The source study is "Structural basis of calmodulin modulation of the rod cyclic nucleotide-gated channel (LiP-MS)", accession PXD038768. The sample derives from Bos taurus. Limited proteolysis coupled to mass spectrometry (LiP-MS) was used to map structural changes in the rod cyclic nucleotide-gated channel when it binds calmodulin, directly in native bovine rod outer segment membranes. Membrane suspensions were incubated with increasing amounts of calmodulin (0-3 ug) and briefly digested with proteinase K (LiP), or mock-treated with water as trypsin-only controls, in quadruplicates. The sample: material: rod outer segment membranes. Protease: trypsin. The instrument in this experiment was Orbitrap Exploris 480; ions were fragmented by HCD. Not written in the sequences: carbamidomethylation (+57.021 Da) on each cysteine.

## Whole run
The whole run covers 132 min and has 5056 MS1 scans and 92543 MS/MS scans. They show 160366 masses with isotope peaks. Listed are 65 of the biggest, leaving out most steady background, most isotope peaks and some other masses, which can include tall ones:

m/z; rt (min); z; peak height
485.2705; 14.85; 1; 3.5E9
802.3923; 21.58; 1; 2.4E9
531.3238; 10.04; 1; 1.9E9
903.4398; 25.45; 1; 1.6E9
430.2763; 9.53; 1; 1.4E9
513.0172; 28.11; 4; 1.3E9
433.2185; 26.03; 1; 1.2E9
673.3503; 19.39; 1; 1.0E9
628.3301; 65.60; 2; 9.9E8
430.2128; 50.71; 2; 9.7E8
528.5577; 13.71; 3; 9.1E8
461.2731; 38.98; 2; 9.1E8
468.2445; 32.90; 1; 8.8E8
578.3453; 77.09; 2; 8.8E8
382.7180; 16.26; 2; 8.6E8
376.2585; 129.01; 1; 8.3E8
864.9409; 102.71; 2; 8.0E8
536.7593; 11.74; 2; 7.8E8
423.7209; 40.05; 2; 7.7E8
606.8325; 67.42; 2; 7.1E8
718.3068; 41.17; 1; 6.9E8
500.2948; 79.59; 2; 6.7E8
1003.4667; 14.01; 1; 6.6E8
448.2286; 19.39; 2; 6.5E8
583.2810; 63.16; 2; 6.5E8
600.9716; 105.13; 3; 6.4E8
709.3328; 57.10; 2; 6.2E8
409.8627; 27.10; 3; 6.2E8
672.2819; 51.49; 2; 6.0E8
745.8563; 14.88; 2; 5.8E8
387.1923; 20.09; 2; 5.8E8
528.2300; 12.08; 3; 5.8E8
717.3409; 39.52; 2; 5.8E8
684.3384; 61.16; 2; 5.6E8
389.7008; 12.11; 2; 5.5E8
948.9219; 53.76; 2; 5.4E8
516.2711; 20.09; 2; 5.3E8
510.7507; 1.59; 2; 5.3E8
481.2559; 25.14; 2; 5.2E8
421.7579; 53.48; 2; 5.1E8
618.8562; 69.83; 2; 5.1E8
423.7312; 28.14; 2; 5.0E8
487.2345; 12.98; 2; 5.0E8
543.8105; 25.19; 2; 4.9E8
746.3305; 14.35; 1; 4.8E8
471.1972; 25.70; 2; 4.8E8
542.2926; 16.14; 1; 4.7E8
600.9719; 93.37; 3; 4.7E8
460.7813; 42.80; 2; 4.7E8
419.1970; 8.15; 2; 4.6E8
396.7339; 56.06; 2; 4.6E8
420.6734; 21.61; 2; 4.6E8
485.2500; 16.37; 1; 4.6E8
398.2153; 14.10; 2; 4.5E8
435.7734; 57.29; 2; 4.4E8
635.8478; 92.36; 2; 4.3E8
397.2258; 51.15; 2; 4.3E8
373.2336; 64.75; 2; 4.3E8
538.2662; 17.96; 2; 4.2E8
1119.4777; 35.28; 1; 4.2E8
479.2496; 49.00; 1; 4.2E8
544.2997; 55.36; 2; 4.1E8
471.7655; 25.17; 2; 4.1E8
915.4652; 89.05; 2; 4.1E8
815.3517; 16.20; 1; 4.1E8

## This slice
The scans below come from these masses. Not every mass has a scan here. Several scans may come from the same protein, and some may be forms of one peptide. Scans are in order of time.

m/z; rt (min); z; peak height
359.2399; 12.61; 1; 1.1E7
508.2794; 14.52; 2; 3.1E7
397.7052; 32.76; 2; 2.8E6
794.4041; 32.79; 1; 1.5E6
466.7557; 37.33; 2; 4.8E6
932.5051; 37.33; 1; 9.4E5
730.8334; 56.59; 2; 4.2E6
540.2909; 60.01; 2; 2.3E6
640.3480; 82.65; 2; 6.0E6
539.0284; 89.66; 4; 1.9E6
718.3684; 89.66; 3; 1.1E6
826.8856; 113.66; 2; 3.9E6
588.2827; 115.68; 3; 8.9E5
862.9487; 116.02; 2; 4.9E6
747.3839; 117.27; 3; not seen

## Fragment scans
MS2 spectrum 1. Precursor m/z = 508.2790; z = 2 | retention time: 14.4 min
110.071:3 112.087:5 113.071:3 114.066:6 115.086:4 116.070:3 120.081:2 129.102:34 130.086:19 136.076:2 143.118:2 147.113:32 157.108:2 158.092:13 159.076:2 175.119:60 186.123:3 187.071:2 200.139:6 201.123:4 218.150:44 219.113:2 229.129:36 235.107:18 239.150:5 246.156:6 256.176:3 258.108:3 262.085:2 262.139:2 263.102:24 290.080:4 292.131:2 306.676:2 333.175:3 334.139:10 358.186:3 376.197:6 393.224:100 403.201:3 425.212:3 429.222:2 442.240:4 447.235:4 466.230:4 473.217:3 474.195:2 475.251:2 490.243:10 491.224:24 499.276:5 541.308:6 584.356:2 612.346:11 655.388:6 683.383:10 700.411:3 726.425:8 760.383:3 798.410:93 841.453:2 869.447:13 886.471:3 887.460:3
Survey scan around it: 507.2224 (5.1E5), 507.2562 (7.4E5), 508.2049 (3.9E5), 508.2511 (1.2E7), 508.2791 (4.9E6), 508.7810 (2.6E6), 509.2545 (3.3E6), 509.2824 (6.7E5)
Peptide matches:
1. VRGEVAADAK, probability 99%
From: Galectin-1 (LGALS1, P11116)
Peak assignments:
| m/z | ion |
|---|---|
| 147.113 | y1+ |
| 218.150 | y2+ |
| 333.175 | y3+ |
| 475.251 | y5+ |
| 760.383 | y8+ |
| 256.176 | b2+ |
| 442.240 | b4+ |
| 541.308 | b5+ |
| 612.346 | b6+ |
| 306.676 | b6++ |
| 683.383 | b7+ |
| 798.410 | b8+ |
| 869.447 | b9+ |
| 129.102 | y1-H2O+ |
| 130.086 | y1-NH3+ |
| 200.139 | y2-H2O+ |
| 201.123 | y2-NH3+ |
| 239.150 | b2-NH3+ |
| 425.212 | b4-NH3+ |
| 655.388 | a7+ |
| 841.453 | a9+ |
| 499.276 | parent-H2O++ |
| 258.108 | AAD internal |
| 112.087 | Imm-R-NH3 |

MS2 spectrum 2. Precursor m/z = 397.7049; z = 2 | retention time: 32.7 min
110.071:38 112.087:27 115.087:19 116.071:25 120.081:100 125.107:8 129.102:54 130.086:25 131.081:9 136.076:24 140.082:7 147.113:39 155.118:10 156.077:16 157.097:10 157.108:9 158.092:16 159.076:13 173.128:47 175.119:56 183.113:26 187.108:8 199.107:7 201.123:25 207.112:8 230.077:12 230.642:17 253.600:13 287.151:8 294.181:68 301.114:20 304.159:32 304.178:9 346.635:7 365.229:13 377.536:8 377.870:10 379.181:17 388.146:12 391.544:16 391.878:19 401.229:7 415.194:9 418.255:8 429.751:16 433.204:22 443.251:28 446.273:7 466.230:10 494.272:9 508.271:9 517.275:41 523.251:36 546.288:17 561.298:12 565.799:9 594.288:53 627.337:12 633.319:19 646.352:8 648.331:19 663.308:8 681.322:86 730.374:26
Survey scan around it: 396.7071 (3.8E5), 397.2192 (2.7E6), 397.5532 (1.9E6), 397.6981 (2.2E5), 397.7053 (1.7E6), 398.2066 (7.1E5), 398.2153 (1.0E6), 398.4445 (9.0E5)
Peptide matches:
1. LSAGGDFK, probability 99%
From: Galectin-1 (LGALS1, P11116)
Peak assignments:
| m/z | ion |
|---|---|
| 147.113 | y1+ |
| 294.181 | y2+ |
| 466.230 | y4+ |
| 523.251 | y5+ |
| 594.288 | y6+ |
| 681.322 | y7+ |
| 201.123 | b2+ |
| 129.102 | y1-H2O+ |
| 130.086 | y1-NH3+ |
| 663.308 | y7-H2O+ |
| 183.113 | b2-H2O+ |
| 173.128 | a2+ |
| 230.077 | GGD internal |
| 301.114 | AGGD internal |
| 120.081 | Imm-F |

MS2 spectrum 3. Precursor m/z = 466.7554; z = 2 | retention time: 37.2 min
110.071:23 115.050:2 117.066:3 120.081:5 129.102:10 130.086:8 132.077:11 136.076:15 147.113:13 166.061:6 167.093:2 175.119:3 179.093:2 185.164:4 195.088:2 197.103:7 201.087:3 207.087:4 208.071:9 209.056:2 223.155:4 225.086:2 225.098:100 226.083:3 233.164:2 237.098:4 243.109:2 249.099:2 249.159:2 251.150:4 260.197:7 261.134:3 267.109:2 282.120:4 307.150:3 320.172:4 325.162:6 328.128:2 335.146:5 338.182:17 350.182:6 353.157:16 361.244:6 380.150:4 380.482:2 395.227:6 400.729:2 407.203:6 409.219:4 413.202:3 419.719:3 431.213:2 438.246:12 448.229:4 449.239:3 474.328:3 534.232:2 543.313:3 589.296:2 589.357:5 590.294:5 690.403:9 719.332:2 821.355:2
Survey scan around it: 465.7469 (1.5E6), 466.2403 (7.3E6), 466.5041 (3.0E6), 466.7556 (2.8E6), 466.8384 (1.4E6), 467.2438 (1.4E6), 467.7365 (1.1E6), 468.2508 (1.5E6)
Peptide matches:
1. NQTDLTIK, probability 99%
From: Galectin-1 (LGALS1, P11116)
Peak assignments:
| m/z | ion |
|---|---|
| 147.113 | y1+ |
| 260.197 | y2+ |
| 361.244 | y3+ |
| 474.328 | y4+ |
| 589.357 | y5+ |
| 690.403 | y6+ |
| 243.109 | b2+ |
| 129.102 | y1-H2O+ |
| 130.086 | y1-NH3+ |
| 400.729 | y7-H2O++ |
| 225.098 | b2-H2O+ |
| 226.083 | b2-NH3+ |
| 431.213 | TDLT internal |

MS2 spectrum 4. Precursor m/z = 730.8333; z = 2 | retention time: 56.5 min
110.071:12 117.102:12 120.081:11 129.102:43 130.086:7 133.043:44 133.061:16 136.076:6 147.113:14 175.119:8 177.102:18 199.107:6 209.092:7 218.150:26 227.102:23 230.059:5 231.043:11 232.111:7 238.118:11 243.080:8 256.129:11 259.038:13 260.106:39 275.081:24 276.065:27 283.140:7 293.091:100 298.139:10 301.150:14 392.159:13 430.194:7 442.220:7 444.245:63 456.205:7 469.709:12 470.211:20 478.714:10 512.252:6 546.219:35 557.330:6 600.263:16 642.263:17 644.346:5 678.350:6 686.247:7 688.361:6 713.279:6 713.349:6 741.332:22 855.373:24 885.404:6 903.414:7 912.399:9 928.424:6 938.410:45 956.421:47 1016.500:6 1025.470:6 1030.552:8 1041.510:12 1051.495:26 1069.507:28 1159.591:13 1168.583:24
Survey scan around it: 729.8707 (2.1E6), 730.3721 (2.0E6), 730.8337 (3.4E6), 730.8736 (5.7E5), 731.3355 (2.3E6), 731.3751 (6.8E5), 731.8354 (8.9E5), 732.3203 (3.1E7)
Peptide matches:
1. FNAHGDVNTIVCN, probability 99%
From: Galectin-1 (LGALS1, P11116)
Peak assignments:
| m/z | ion |
|---|---|
| 133.061 | y1+ |
| 293.091 | y2+ |
| 392.159 | y3+ |
| 470.211 | b4+ |
| 642.263 | b6+ |
| 741.332 | b7+ |
| 855.373 | b8+ |
| 956.421 | b9+ |
| 478.714 | b9++ |
| 1069.507 | b10+ |
| 1168.583 | b11+ |
| 275.081 | y2-H2O+ |
| 276.065 | y2-NH3+ |
| 938.410 | b9-H2O+ |
| 469.709 | b9-H2O++ |
| 1051.495 | b10-H2O+ |
| 442.220 | a4+ |
| 928.424 | a9+ |
| 1041.510 | a10+ |
| 232.111 | VC-CO internal |
| 260.106 | VC internal |
| 430.194 | DVNT internal |
| 110.071 | Imm-H |
| 120.081 | Imm-F |
| 133.043 | Imm-C(cam) |

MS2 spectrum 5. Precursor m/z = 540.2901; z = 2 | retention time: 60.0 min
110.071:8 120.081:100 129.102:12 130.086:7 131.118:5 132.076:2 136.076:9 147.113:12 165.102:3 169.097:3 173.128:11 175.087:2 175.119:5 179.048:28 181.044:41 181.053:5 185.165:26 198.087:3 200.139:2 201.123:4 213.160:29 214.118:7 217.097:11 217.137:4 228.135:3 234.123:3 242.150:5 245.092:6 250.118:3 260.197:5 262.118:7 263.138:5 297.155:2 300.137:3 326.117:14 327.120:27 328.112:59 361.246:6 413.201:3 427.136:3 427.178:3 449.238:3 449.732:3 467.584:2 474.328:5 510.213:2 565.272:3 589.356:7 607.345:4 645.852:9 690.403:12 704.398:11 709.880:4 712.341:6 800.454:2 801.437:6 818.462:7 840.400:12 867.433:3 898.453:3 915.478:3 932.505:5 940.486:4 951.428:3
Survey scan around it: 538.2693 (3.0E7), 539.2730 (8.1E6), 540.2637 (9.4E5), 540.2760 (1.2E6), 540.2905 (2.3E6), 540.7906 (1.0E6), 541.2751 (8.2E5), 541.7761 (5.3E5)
Relative to scan 3, this peptide measures about 147.07 Da heavier. Recurring here: scan 3's y1+, y2+, y3+, y4+, y5+ and y6+.
Peptide matches:
1. FNQTDLTIK, probability 99%
From: Galectin-1 (LGALS1, P11116)
Peak assignments:
| m/z | ion |
|---|---|
| 147.113 | y1+ |
| 260.197 | y2+ |
| 361.246 | y3+ |
| 474.328 | y4+ |
| 589.356 | y5+ |
| 690.403 | y6+ |
| 818.462 | y7+ |
| 932.505 | y8+ |
| 262.118 | b2+ |
| 129.102 | y1-H2O+ |
| 130.086 | y1-NH3+ |
| 800.454 | y7-H2O+ |
| 801.437 | y7-NH3+ |
| 915.478 | y8-NH3+ |
| 245.092 | b2-NH3+ |
| 234.123 | a2+ |
| 120.081 | Imm-F |

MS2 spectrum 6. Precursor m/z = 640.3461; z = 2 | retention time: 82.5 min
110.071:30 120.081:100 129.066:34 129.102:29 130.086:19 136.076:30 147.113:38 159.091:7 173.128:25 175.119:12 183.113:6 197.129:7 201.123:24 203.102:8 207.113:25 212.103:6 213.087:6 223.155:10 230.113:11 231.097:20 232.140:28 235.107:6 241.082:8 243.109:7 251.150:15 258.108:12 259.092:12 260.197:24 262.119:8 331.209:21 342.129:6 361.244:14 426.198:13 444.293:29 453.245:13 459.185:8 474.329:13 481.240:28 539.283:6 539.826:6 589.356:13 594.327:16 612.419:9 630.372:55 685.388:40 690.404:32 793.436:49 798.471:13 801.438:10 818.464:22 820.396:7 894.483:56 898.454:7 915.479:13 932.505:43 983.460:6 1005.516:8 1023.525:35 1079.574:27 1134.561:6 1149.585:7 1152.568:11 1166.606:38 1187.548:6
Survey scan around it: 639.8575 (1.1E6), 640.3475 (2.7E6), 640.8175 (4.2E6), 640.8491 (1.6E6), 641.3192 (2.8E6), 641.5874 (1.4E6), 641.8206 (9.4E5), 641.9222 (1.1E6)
Against scan 5, the neutral mass is about 200.11 Da heavier. Shared peaks include scan 5's y1+, y2+, y3+, y4+, y5+, y6+, y7+ and y8+.
Peptide matches:
1. ISFNQTDLTIK, probability 99%
From: Galectin-1 (LGALS1, P11116)
Peak assignments:
| m/z | ion |
|---|---|
| 147.113 | y1+ |
| 260.197 | y2+ |
| 361.244 | y3+ |
| 474.329 | y4+ |
| 589.356 | y5+ |
| 690.404 | y6+ |
| 818.464 | y7+ |
| 932.505 | y8+ |
| 1079.574 | y9+ |
| 1166.606 | y10+ |
| 201.123 | b2+ |
| 129.102 | y1-H2O+ |
| 130.086 | y1-NH3+ |
| 801.438 | y7-NH3+ |
| 915.479 | y8-NH3+ |
| 1149.585 | y10-NH3+ |
| 183.113 | b2-H2O+ |
| 173.128 | a2+ |
| 459.185 | NQTD internal |
| 120.081 | Imm-F |

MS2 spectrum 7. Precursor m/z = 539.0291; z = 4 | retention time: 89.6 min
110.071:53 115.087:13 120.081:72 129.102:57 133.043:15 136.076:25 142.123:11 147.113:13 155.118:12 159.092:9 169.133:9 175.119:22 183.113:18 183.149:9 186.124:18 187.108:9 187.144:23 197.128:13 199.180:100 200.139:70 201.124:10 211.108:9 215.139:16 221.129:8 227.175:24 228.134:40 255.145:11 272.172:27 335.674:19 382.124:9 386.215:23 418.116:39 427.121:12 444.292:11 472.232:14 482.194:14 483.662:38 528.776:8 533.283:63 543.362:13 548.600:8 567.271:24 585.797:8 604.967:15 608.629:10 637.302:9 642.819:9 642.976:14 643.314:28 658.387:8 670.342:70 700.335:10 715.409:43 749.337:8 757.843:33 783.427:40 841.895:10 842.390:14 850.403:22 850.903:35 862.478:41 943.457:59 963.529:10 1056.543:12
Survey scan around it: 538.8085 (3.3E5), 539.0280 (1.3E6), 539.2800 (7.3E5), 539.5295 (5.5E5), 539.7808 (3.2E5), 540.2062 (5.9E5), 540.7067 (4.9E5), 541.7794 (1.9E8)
Peptide matches:
1. LLNLGKDDNNLCLHFNPR, probability 99%
From: Galectin-1 (LGALS1, P11116)
Peak assignments:
| m/z | ion |
|---|---|
| 175.119 | y1+ |
| 272.172 | y2+ |
| 386.215 | y3+ |
| 533.283 | y4+ |
| 670.342 | y5+ |
| 335.674 | y5++ |
| 783.427 | y6+ |
| 943.457 | y7+ |
| 472.232 | y7++ |
| 1056.543 | y8+ |
| 528.776 | y8++ |
| 585.797 | y9++ |
| 642.819 | y10++ |
| 700.335 | y11++ |
| 757.843 | y12++ |
| 850.403 | y14++ |
| 567.271 | y14+++ |
| 604.967 | y15+++ |
| 642.976 | y16+++ |
| 227.175 | b2+ |
| 255.145 | y2-NH3+ |
| 749.337 | y12-NH3++ |
| 841.895 | y14-NH3++ |
| 199.180 | a2+ |
| 186.124 | GK internal |
| 200.139 | LN-CO internal |
| 228.134 | LN internal |
| 110.071 | Imm-H |
| 120.081 | Imm-F |
| 133.043 | Imm-C(cam) |
| 643.314 | y16+++ iso1 |
| 842.390 | y14-NH3++ iso1 |
| 850.903 | y14++ iso1 |

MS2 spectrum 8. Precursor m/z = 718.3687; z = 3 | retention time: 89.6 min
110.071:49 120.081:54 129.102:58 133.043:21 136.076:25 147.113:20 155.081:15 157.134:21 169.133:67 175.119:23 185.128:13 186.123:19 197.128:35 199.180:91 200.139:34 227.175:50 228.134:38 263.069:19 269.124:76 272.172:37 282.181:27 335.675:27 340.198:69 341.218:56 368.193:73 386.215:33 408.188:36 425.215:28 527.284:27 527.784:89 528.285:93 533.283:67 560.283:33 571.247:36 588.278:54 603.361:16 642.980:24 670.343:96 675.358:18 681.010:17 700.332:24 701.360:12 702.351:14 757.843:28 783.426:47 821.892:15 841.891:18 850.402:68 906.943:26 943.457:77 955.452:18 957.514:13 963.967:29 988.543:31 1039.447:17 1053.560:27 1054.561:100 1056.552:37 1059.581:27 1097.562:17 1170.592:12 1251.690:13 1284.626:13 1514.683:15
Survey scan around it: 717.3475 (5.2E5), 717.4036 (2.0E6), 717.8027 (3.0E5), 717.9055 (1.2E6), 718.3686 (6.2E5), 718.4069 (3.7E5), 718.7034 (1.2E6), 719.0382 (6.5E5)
Same neutral mass as scan 7, at another charge and at about the same time. Recurring here: scan 7's y5+, y5++, y6+, y7+, y11++, y12++, y14++ and y16+++.
Peptide matches:
1. LLNLGKDDNNLCLHFNPR, probability 99%
From: Galectin-1 (LGALS1, P11116)
Peak assignments:
| m/z | ion |
|---|---|
| 175.119 | y1+ |
| 272.172 | y2+ |
| 386.215 | y3+ |
| 533.283 | y4+ |
| 670.343 | y5+ |
| 335.675 | y5++ |
| 783.426 | y6+ |
| 943.457 | y7+ |
| 1170.592 | y9+ |
| 1284.626 | y10+ |
| 700.332 | y11++ |
| 1514.683 | y12+ |
| 757.843 | y12++ |
| 821.892 | y13++ |
| 850.402 | y14++ |
| 906.943 | y15++ |
| 963.967 | y16++ |
| 642.980 | y16+++ |
| 227.175 | b2+ |
| 341.218 | b3+ |
| 1097.562 | b10+ |
| 841.891 | y14-NH3++ |
| 955.452 | y16-NH3++ |
| 199.180 | a2+ |
| 186.123 | GK internal |
| 200.139 | LN-CO internal |
| 228.134 | LN internal |
| 110.071 | Imm-H |
| 120.081 | Imm-F |
| 133.043 | Imm-C(cam) |

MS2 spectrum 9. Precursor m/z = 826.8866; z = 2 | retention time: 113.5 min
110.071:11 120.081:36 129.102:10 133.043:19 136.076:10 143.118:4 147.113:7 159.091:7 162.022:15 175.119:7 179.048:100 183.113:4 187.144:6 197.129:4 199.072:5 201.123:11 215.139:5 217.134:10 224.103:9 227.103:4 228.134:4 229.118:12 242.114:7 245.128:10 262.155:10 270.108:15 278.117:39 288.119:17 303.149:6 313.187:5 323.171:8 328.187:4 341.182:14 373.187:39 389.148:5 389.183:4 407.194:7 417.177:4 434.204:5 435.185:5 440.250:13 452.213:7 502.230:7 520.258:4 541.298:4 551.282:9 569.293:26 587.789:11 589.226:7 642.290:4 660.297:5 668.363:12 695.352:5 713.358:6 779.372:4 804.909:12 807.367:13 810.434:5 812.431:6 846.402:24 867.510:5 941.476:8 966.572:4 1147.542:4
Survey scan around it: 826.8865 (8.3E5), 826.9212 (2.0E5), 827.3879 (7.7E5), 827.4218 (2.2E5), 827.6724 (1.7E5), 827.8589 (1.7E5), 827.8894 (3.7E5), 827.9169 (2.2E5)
Peptide matches:
1. ESAFPFQPGSVVEVC, probability 85%
From: Galectin-1 (LGALS1, P11116)
Peak assignments:
| m/z | ion |
|---|---|
| 179.048 | y1+ |
| 278.117 | y2+ |
| 846.402 | y8+ |
| 288.119 | b3+ |
| 435.185 | b4+ |
| 807.367 | b7+ |
| 1147.542 | b11+ |
| 389.148 | y3-H2O+ |
| 199.072 | b2-H2O+ |
| 270.108 | b3-H2O+ |
| 417.177 | b4-H2O+ |
| 407.194 | a4+ |
| 779.372 | a7+ |
| 224.103 | PGS-H2O internal |
| 242.114 | PGS internal |
| 328.187 | VVE internal |
| 341.182 | PGSV internal |
| 373.187 | PFQ internal |
| 440.250 | PGSVV internal |
| 520.258 | FPFQ internal |
| 569.293 | PGSVVE internal |
| 120.081 | Imm-F |
| 133.043 | Imm-C(cam) |

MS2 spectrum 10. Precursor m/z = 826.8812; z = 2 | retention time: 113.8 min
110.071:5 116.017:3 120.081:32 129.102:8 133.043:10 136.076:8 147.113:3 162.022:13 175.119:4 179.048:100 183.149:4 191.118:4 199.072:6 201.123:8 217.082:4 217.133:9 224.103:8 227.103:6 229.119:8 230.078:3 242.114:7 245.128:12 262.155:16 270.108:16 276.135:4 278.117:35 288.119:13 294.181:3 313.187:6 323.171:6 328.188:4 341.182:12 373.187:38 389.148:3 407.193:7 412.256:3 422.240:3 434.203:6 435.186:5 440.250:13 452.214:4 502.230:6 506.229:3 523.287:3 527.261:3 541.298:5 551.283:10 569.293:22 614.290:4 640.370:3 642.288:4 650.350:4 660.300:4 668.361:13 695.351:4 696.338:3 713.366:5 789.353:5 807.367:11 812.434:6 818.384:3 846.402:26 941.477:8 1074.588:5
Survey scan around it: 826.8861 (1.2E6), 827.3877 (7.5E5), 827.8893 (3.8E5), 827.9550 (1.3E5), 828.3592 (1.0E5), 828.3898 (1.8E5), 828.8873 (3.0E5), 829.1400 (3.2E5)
Same precursor as scan 9 and at about the same time. The peaks in common include scan 9's b3+, b4+, b7+, y1+, y2+ and y8+.
Peptide matches:
1. ESAFPFQPGSVVEVC, probability 90%
2. ESAFPQFPGSVVEVC, probability 5%
From: Galectin-1 (LGALS1, P11116)
Peak assignments for the first candidate:
| m/z | ion |
|---|---|
| 179.048 | y1+ |
| 278.117 | y2+ |
| 506.229 | y4+ |
| 846.402 | y8+ |
| 217.082 | b2+ |
| 288.119 | b3+ |
| 435.186 | b4+ |
| 807.367 | b7+ |
| 389.148 | y3-H2O+ |
| 199.072 | b2-H2O+ |
| 270.108 | b3-H2O+ |
| 789.353 | b7-H2O+ |
| 407.193 | a4+ |
| 201.123 | VE-CO internal |
| 217.133 | FP-CO internal |
| 224.103 | PGS-H2O internal |
| 229.119 | VE internal |
| 242.114 | PGS internal |
| 245.128 | FP internal |
| 276.135 | FQ internal |
| 328.188 | VVE internal |
| 341.182 | PGSV internal |
| 373.187 | PFQ internal |
| 440.250 | PGSVV internal |
| 527.261 | PFQPG internal |
| 569.293 | PGSVVE internal |
| 614.290 | PFQPGS internal |
| 120.081 | Imm-F |
| 133.043 | Imm-C(cam) |

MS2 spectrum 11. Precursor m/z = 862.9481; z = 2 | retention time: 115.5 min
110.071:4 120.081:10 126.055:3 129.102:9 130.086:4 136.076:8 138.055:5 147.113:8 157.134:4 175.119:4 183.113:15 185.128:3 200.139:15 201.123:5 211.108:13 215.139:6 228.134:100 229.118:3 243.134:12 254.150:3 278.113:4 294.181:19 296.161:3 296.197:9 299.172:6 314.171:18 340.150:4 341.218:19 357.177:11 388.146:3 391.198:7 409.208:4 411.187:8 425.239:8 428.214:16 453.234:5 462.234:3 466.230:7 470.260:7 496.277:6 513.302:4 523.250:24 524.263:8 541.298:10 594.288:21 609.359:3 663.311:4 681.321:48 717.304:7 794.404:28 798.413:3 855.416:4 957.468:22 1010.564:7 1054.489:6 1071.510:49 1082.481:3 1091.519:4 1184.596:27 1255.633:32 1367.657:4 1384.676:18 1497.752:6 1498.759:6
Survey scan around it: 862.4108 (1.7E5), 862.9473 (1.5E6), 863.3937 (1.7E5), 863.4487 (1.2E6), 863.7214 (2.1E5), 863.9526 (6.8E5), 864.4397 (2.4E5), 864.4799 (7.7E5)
Against scan 2, the neutral mass is about 930.49 Da heavier. Recurring here: scan 2's y1+, y2+, y4+, y5+, y6+ and y7+.
Peptide matches:
1. LNLEAINYLSAGGDFK, probability 99%
From: Galectin-1 (LGALS1, P11116)
Peak assignments:
| m/z | ion |
|---|---|
| 147.113 | y1+ |
| 294.181 | y2+ |
| 409.208 | y3+ |
| 466.230 | y4+ |
| 523.250 | y5+ |
| 594.288 | y6+ |
| 681.321 | y7+ |
| 794.404 | y8+ |
| 957.468 | y9+ |
| 1071.510 | y10+ |
| 1184.596 | y11+ |
| 1255.633 | y12+ |
| 1384.676 | y13+ |
| 1497.752 | y14+ |
| 228.134 | b2+ |
| 341.218 | b3+ |
| 470.260 | b4+ |
| 541.298 | b5+ |
| 129.102 | y1-H2O+ |
| 130.086 | y1-NH3+ |
| 391.198 | y3-H2O+ |
| 663.311 | y7-H2O+ |
| 1054.489 | y10-NH3+ |
| 1367.657 | y13-NH3+ |
| 211.108 | b2-NH3+ |
| 453.234 | b4-NH3+ |
| 200.139 | a2+ |
| 513.302 | a5+ |
| 157.134 | AI-CO internal |
| 183.113 | LS-H2O internal |
| 185.128 | AI internal |
| 201.123 | LS internal |
| 215.139 | LE-CO internal |
| 243.134 | LE internal |
| 278.113 | NY internal |
| 296.161 | LEA-H2O internal |
| 299.172 | AIN internal |
| 314.171 | LEA internal |
| 357.177 | NLE internal |
| 428.214 | NLEA internal |
| 462.234 | AINY internal |
| 120.081 | Imm-F |
| 136.076 | Imm-Y |
| 1498.759 | y14+ iso1 |

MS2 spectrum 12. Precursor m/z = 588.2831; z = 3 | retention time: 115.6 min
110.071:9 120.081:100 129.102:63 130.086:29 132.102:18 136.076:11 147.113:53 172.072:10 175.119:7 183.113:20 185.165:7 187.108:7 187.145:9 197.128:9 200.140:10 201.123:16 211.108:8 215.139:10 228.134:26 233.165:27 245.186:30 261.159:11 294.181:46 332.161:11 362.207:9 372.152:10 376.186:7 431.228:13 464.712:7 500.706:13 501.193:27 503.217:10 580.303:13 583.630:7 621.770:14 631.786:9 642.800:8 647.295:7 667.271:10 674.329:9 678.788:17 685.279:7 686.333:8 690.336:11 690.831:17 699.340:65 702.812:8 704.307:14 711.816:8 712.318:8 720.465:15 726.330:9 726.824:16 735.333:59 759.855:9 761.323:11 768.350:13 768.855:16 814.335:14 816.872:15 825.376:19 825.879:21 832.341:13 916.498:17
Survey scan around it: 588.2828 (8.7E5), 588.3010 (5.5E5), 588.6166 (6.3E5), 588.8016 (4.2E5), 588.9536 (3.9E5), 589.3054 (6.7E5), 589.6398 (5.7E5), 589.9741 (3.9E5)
Peptide matches:
1. LNLEAINYLSAGGDFK with a calcium ion in place of two protons (+37.947 Da); the site is not settled, probability 40%
From: Galectin-1 (LGALS1, P11116), if the peptide is right
Peak assignments:
| m/z | ion |
|---|---|
| 147.113 | y1+ |
| 294.181 | y2+ |
| 832.341 | y8+ |
| 647.295 | y12++ |
| 711.816 | y13++ |
| 768.350 | y14++ |
| 825.376 | y15++ |
| 228.134 | b2+ |
| 129.102 | y1-H2O+ |
| 130.086 | y1-NH3+ |
| 814.335 | y8-H2O+ |
| 702.812 | y13-H2O++ |
| 759.855 | y14-NH3++ |
| 816.872 | y15-NH3++ |
| 211.108 | b2-NH3+ |
| 200.140 | a2+ |
| 120.081 | Imm-F |
| 136.076 | Imm-Y |
| 712.318 | y13++ iso1 |
| 768.855 | y14++ iso1 |
| 825.879 | y15++ iso1 |

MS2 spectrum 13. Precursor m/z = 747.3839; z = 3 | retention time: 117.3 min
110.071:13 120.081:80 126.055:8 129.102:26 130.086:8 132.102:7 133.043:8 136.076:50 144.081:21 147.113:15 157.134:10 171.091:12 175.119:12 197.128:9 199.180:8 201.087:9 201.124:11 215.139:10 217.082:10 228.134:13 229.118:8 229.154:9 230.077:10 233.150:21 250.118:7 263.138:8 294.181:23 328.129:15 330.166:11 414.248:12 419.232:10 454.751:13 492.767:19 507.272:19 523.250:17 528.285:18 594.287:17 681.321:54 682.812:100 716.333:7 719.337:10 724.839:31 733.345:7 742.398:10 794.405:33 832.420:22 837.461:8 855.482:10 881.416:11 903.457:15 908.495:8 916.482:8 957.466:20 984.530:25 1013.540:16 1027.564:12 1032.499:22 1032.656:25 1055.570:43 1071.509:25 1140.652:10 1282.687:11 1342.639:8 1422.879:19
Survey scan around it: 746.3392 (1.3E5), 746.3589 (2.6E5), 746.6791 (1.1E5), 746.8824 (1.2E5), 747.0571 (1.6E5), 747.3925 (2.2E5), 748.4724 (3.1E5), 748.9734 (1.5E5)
Peptide matches:
1. FPNRLNLEAINYLSAGGDFK selected as M+1, probability 70%
2. FPNRLNLEAIN[Deamidated]YLSAGGDFK, probability 10%
From: Galectin-1 (LGALS1, P11116)
Peak assignments for the first candidate:
| m/z | ion |
|---|---|
| 147.113 | y1+ |
| 294.181 | y2+ |
| 523.250 | y5+ |
| 594.287 | y6+ |
| 681.321 | y7+ |
| 794.405 | y8+ |
| 957.466 | y9+ |
| 1071.509 | y10+ |
| 742.398 | b6+ |
| 855.482 | b7+ |
| 984.530 | b8+ |
| 492.767 | b8++ |
| 1055.570 | b9+ |
| 528.285 | b9++ |
| 1282.687 | b11+ |
| 129.102 | y1-H2O+ |
| 130.086 | y1-NH3+ |
| 1027.564 | a9+ |
| 201.087 | EA internal |
| 201.124 | LS internal |
| 228.134 | LN internal |
| 230.077 | GGD internal |
| 120.081 | Imm-F |
| 136.076 | Imm-Y |

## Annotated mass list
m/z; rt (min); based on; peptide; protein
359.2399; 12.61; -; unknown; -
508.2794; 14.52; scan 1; VRGEVAADAK; LGALS1
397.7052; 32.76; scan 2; LSAGGDFK; LGALS1
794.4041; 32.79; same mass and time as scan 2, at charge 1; LSAGGDFK; LGALS1
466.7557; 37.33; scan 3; NQTDLTIK; LGALS1
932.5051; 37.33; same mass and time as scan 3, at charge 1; NQTDLTIK; LGALS1
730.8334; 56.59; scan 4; FNAHGDVNTIVCN; LGALS1
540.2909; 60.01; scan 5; FNQTDLTIK; LGALS1
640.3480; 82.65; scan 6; ISFNQTDLTIK; LGALS1
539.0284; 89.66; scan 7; LLNLGKDDNNLCLHFNPR; LGALS1
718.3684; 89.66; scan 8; LLNLGKDDNNLCLHFNPR; LGALS1
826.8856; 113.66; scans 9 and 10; ESAFPFQPGSVVEVC; LGALS1
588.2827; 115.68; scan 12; LNLEAINYLSAGGDFK and a calcium ion in place of two protons (+37.947 Da), position not fixed by the fragments (only a guess); LGALS1, if the peptide is right
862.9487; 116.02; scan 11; LNLEAINYLSAGGDFK; LGALS1
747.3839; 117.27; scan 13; FPNRLNLEAINYLSAGGDFK selected as M+1 (uncertain); LGALS1

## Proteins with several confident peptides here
- Scans 1, 2, 3, 4, 5, 6, 7, 8, 9, 10, 11 and 13: 10 peptides of Galectin-1 (LGALS1, P11116). These scans cover residues 20-29, 32-62, 75-100 and 109-128 of its 135 residues. Scan 12 may belong here too.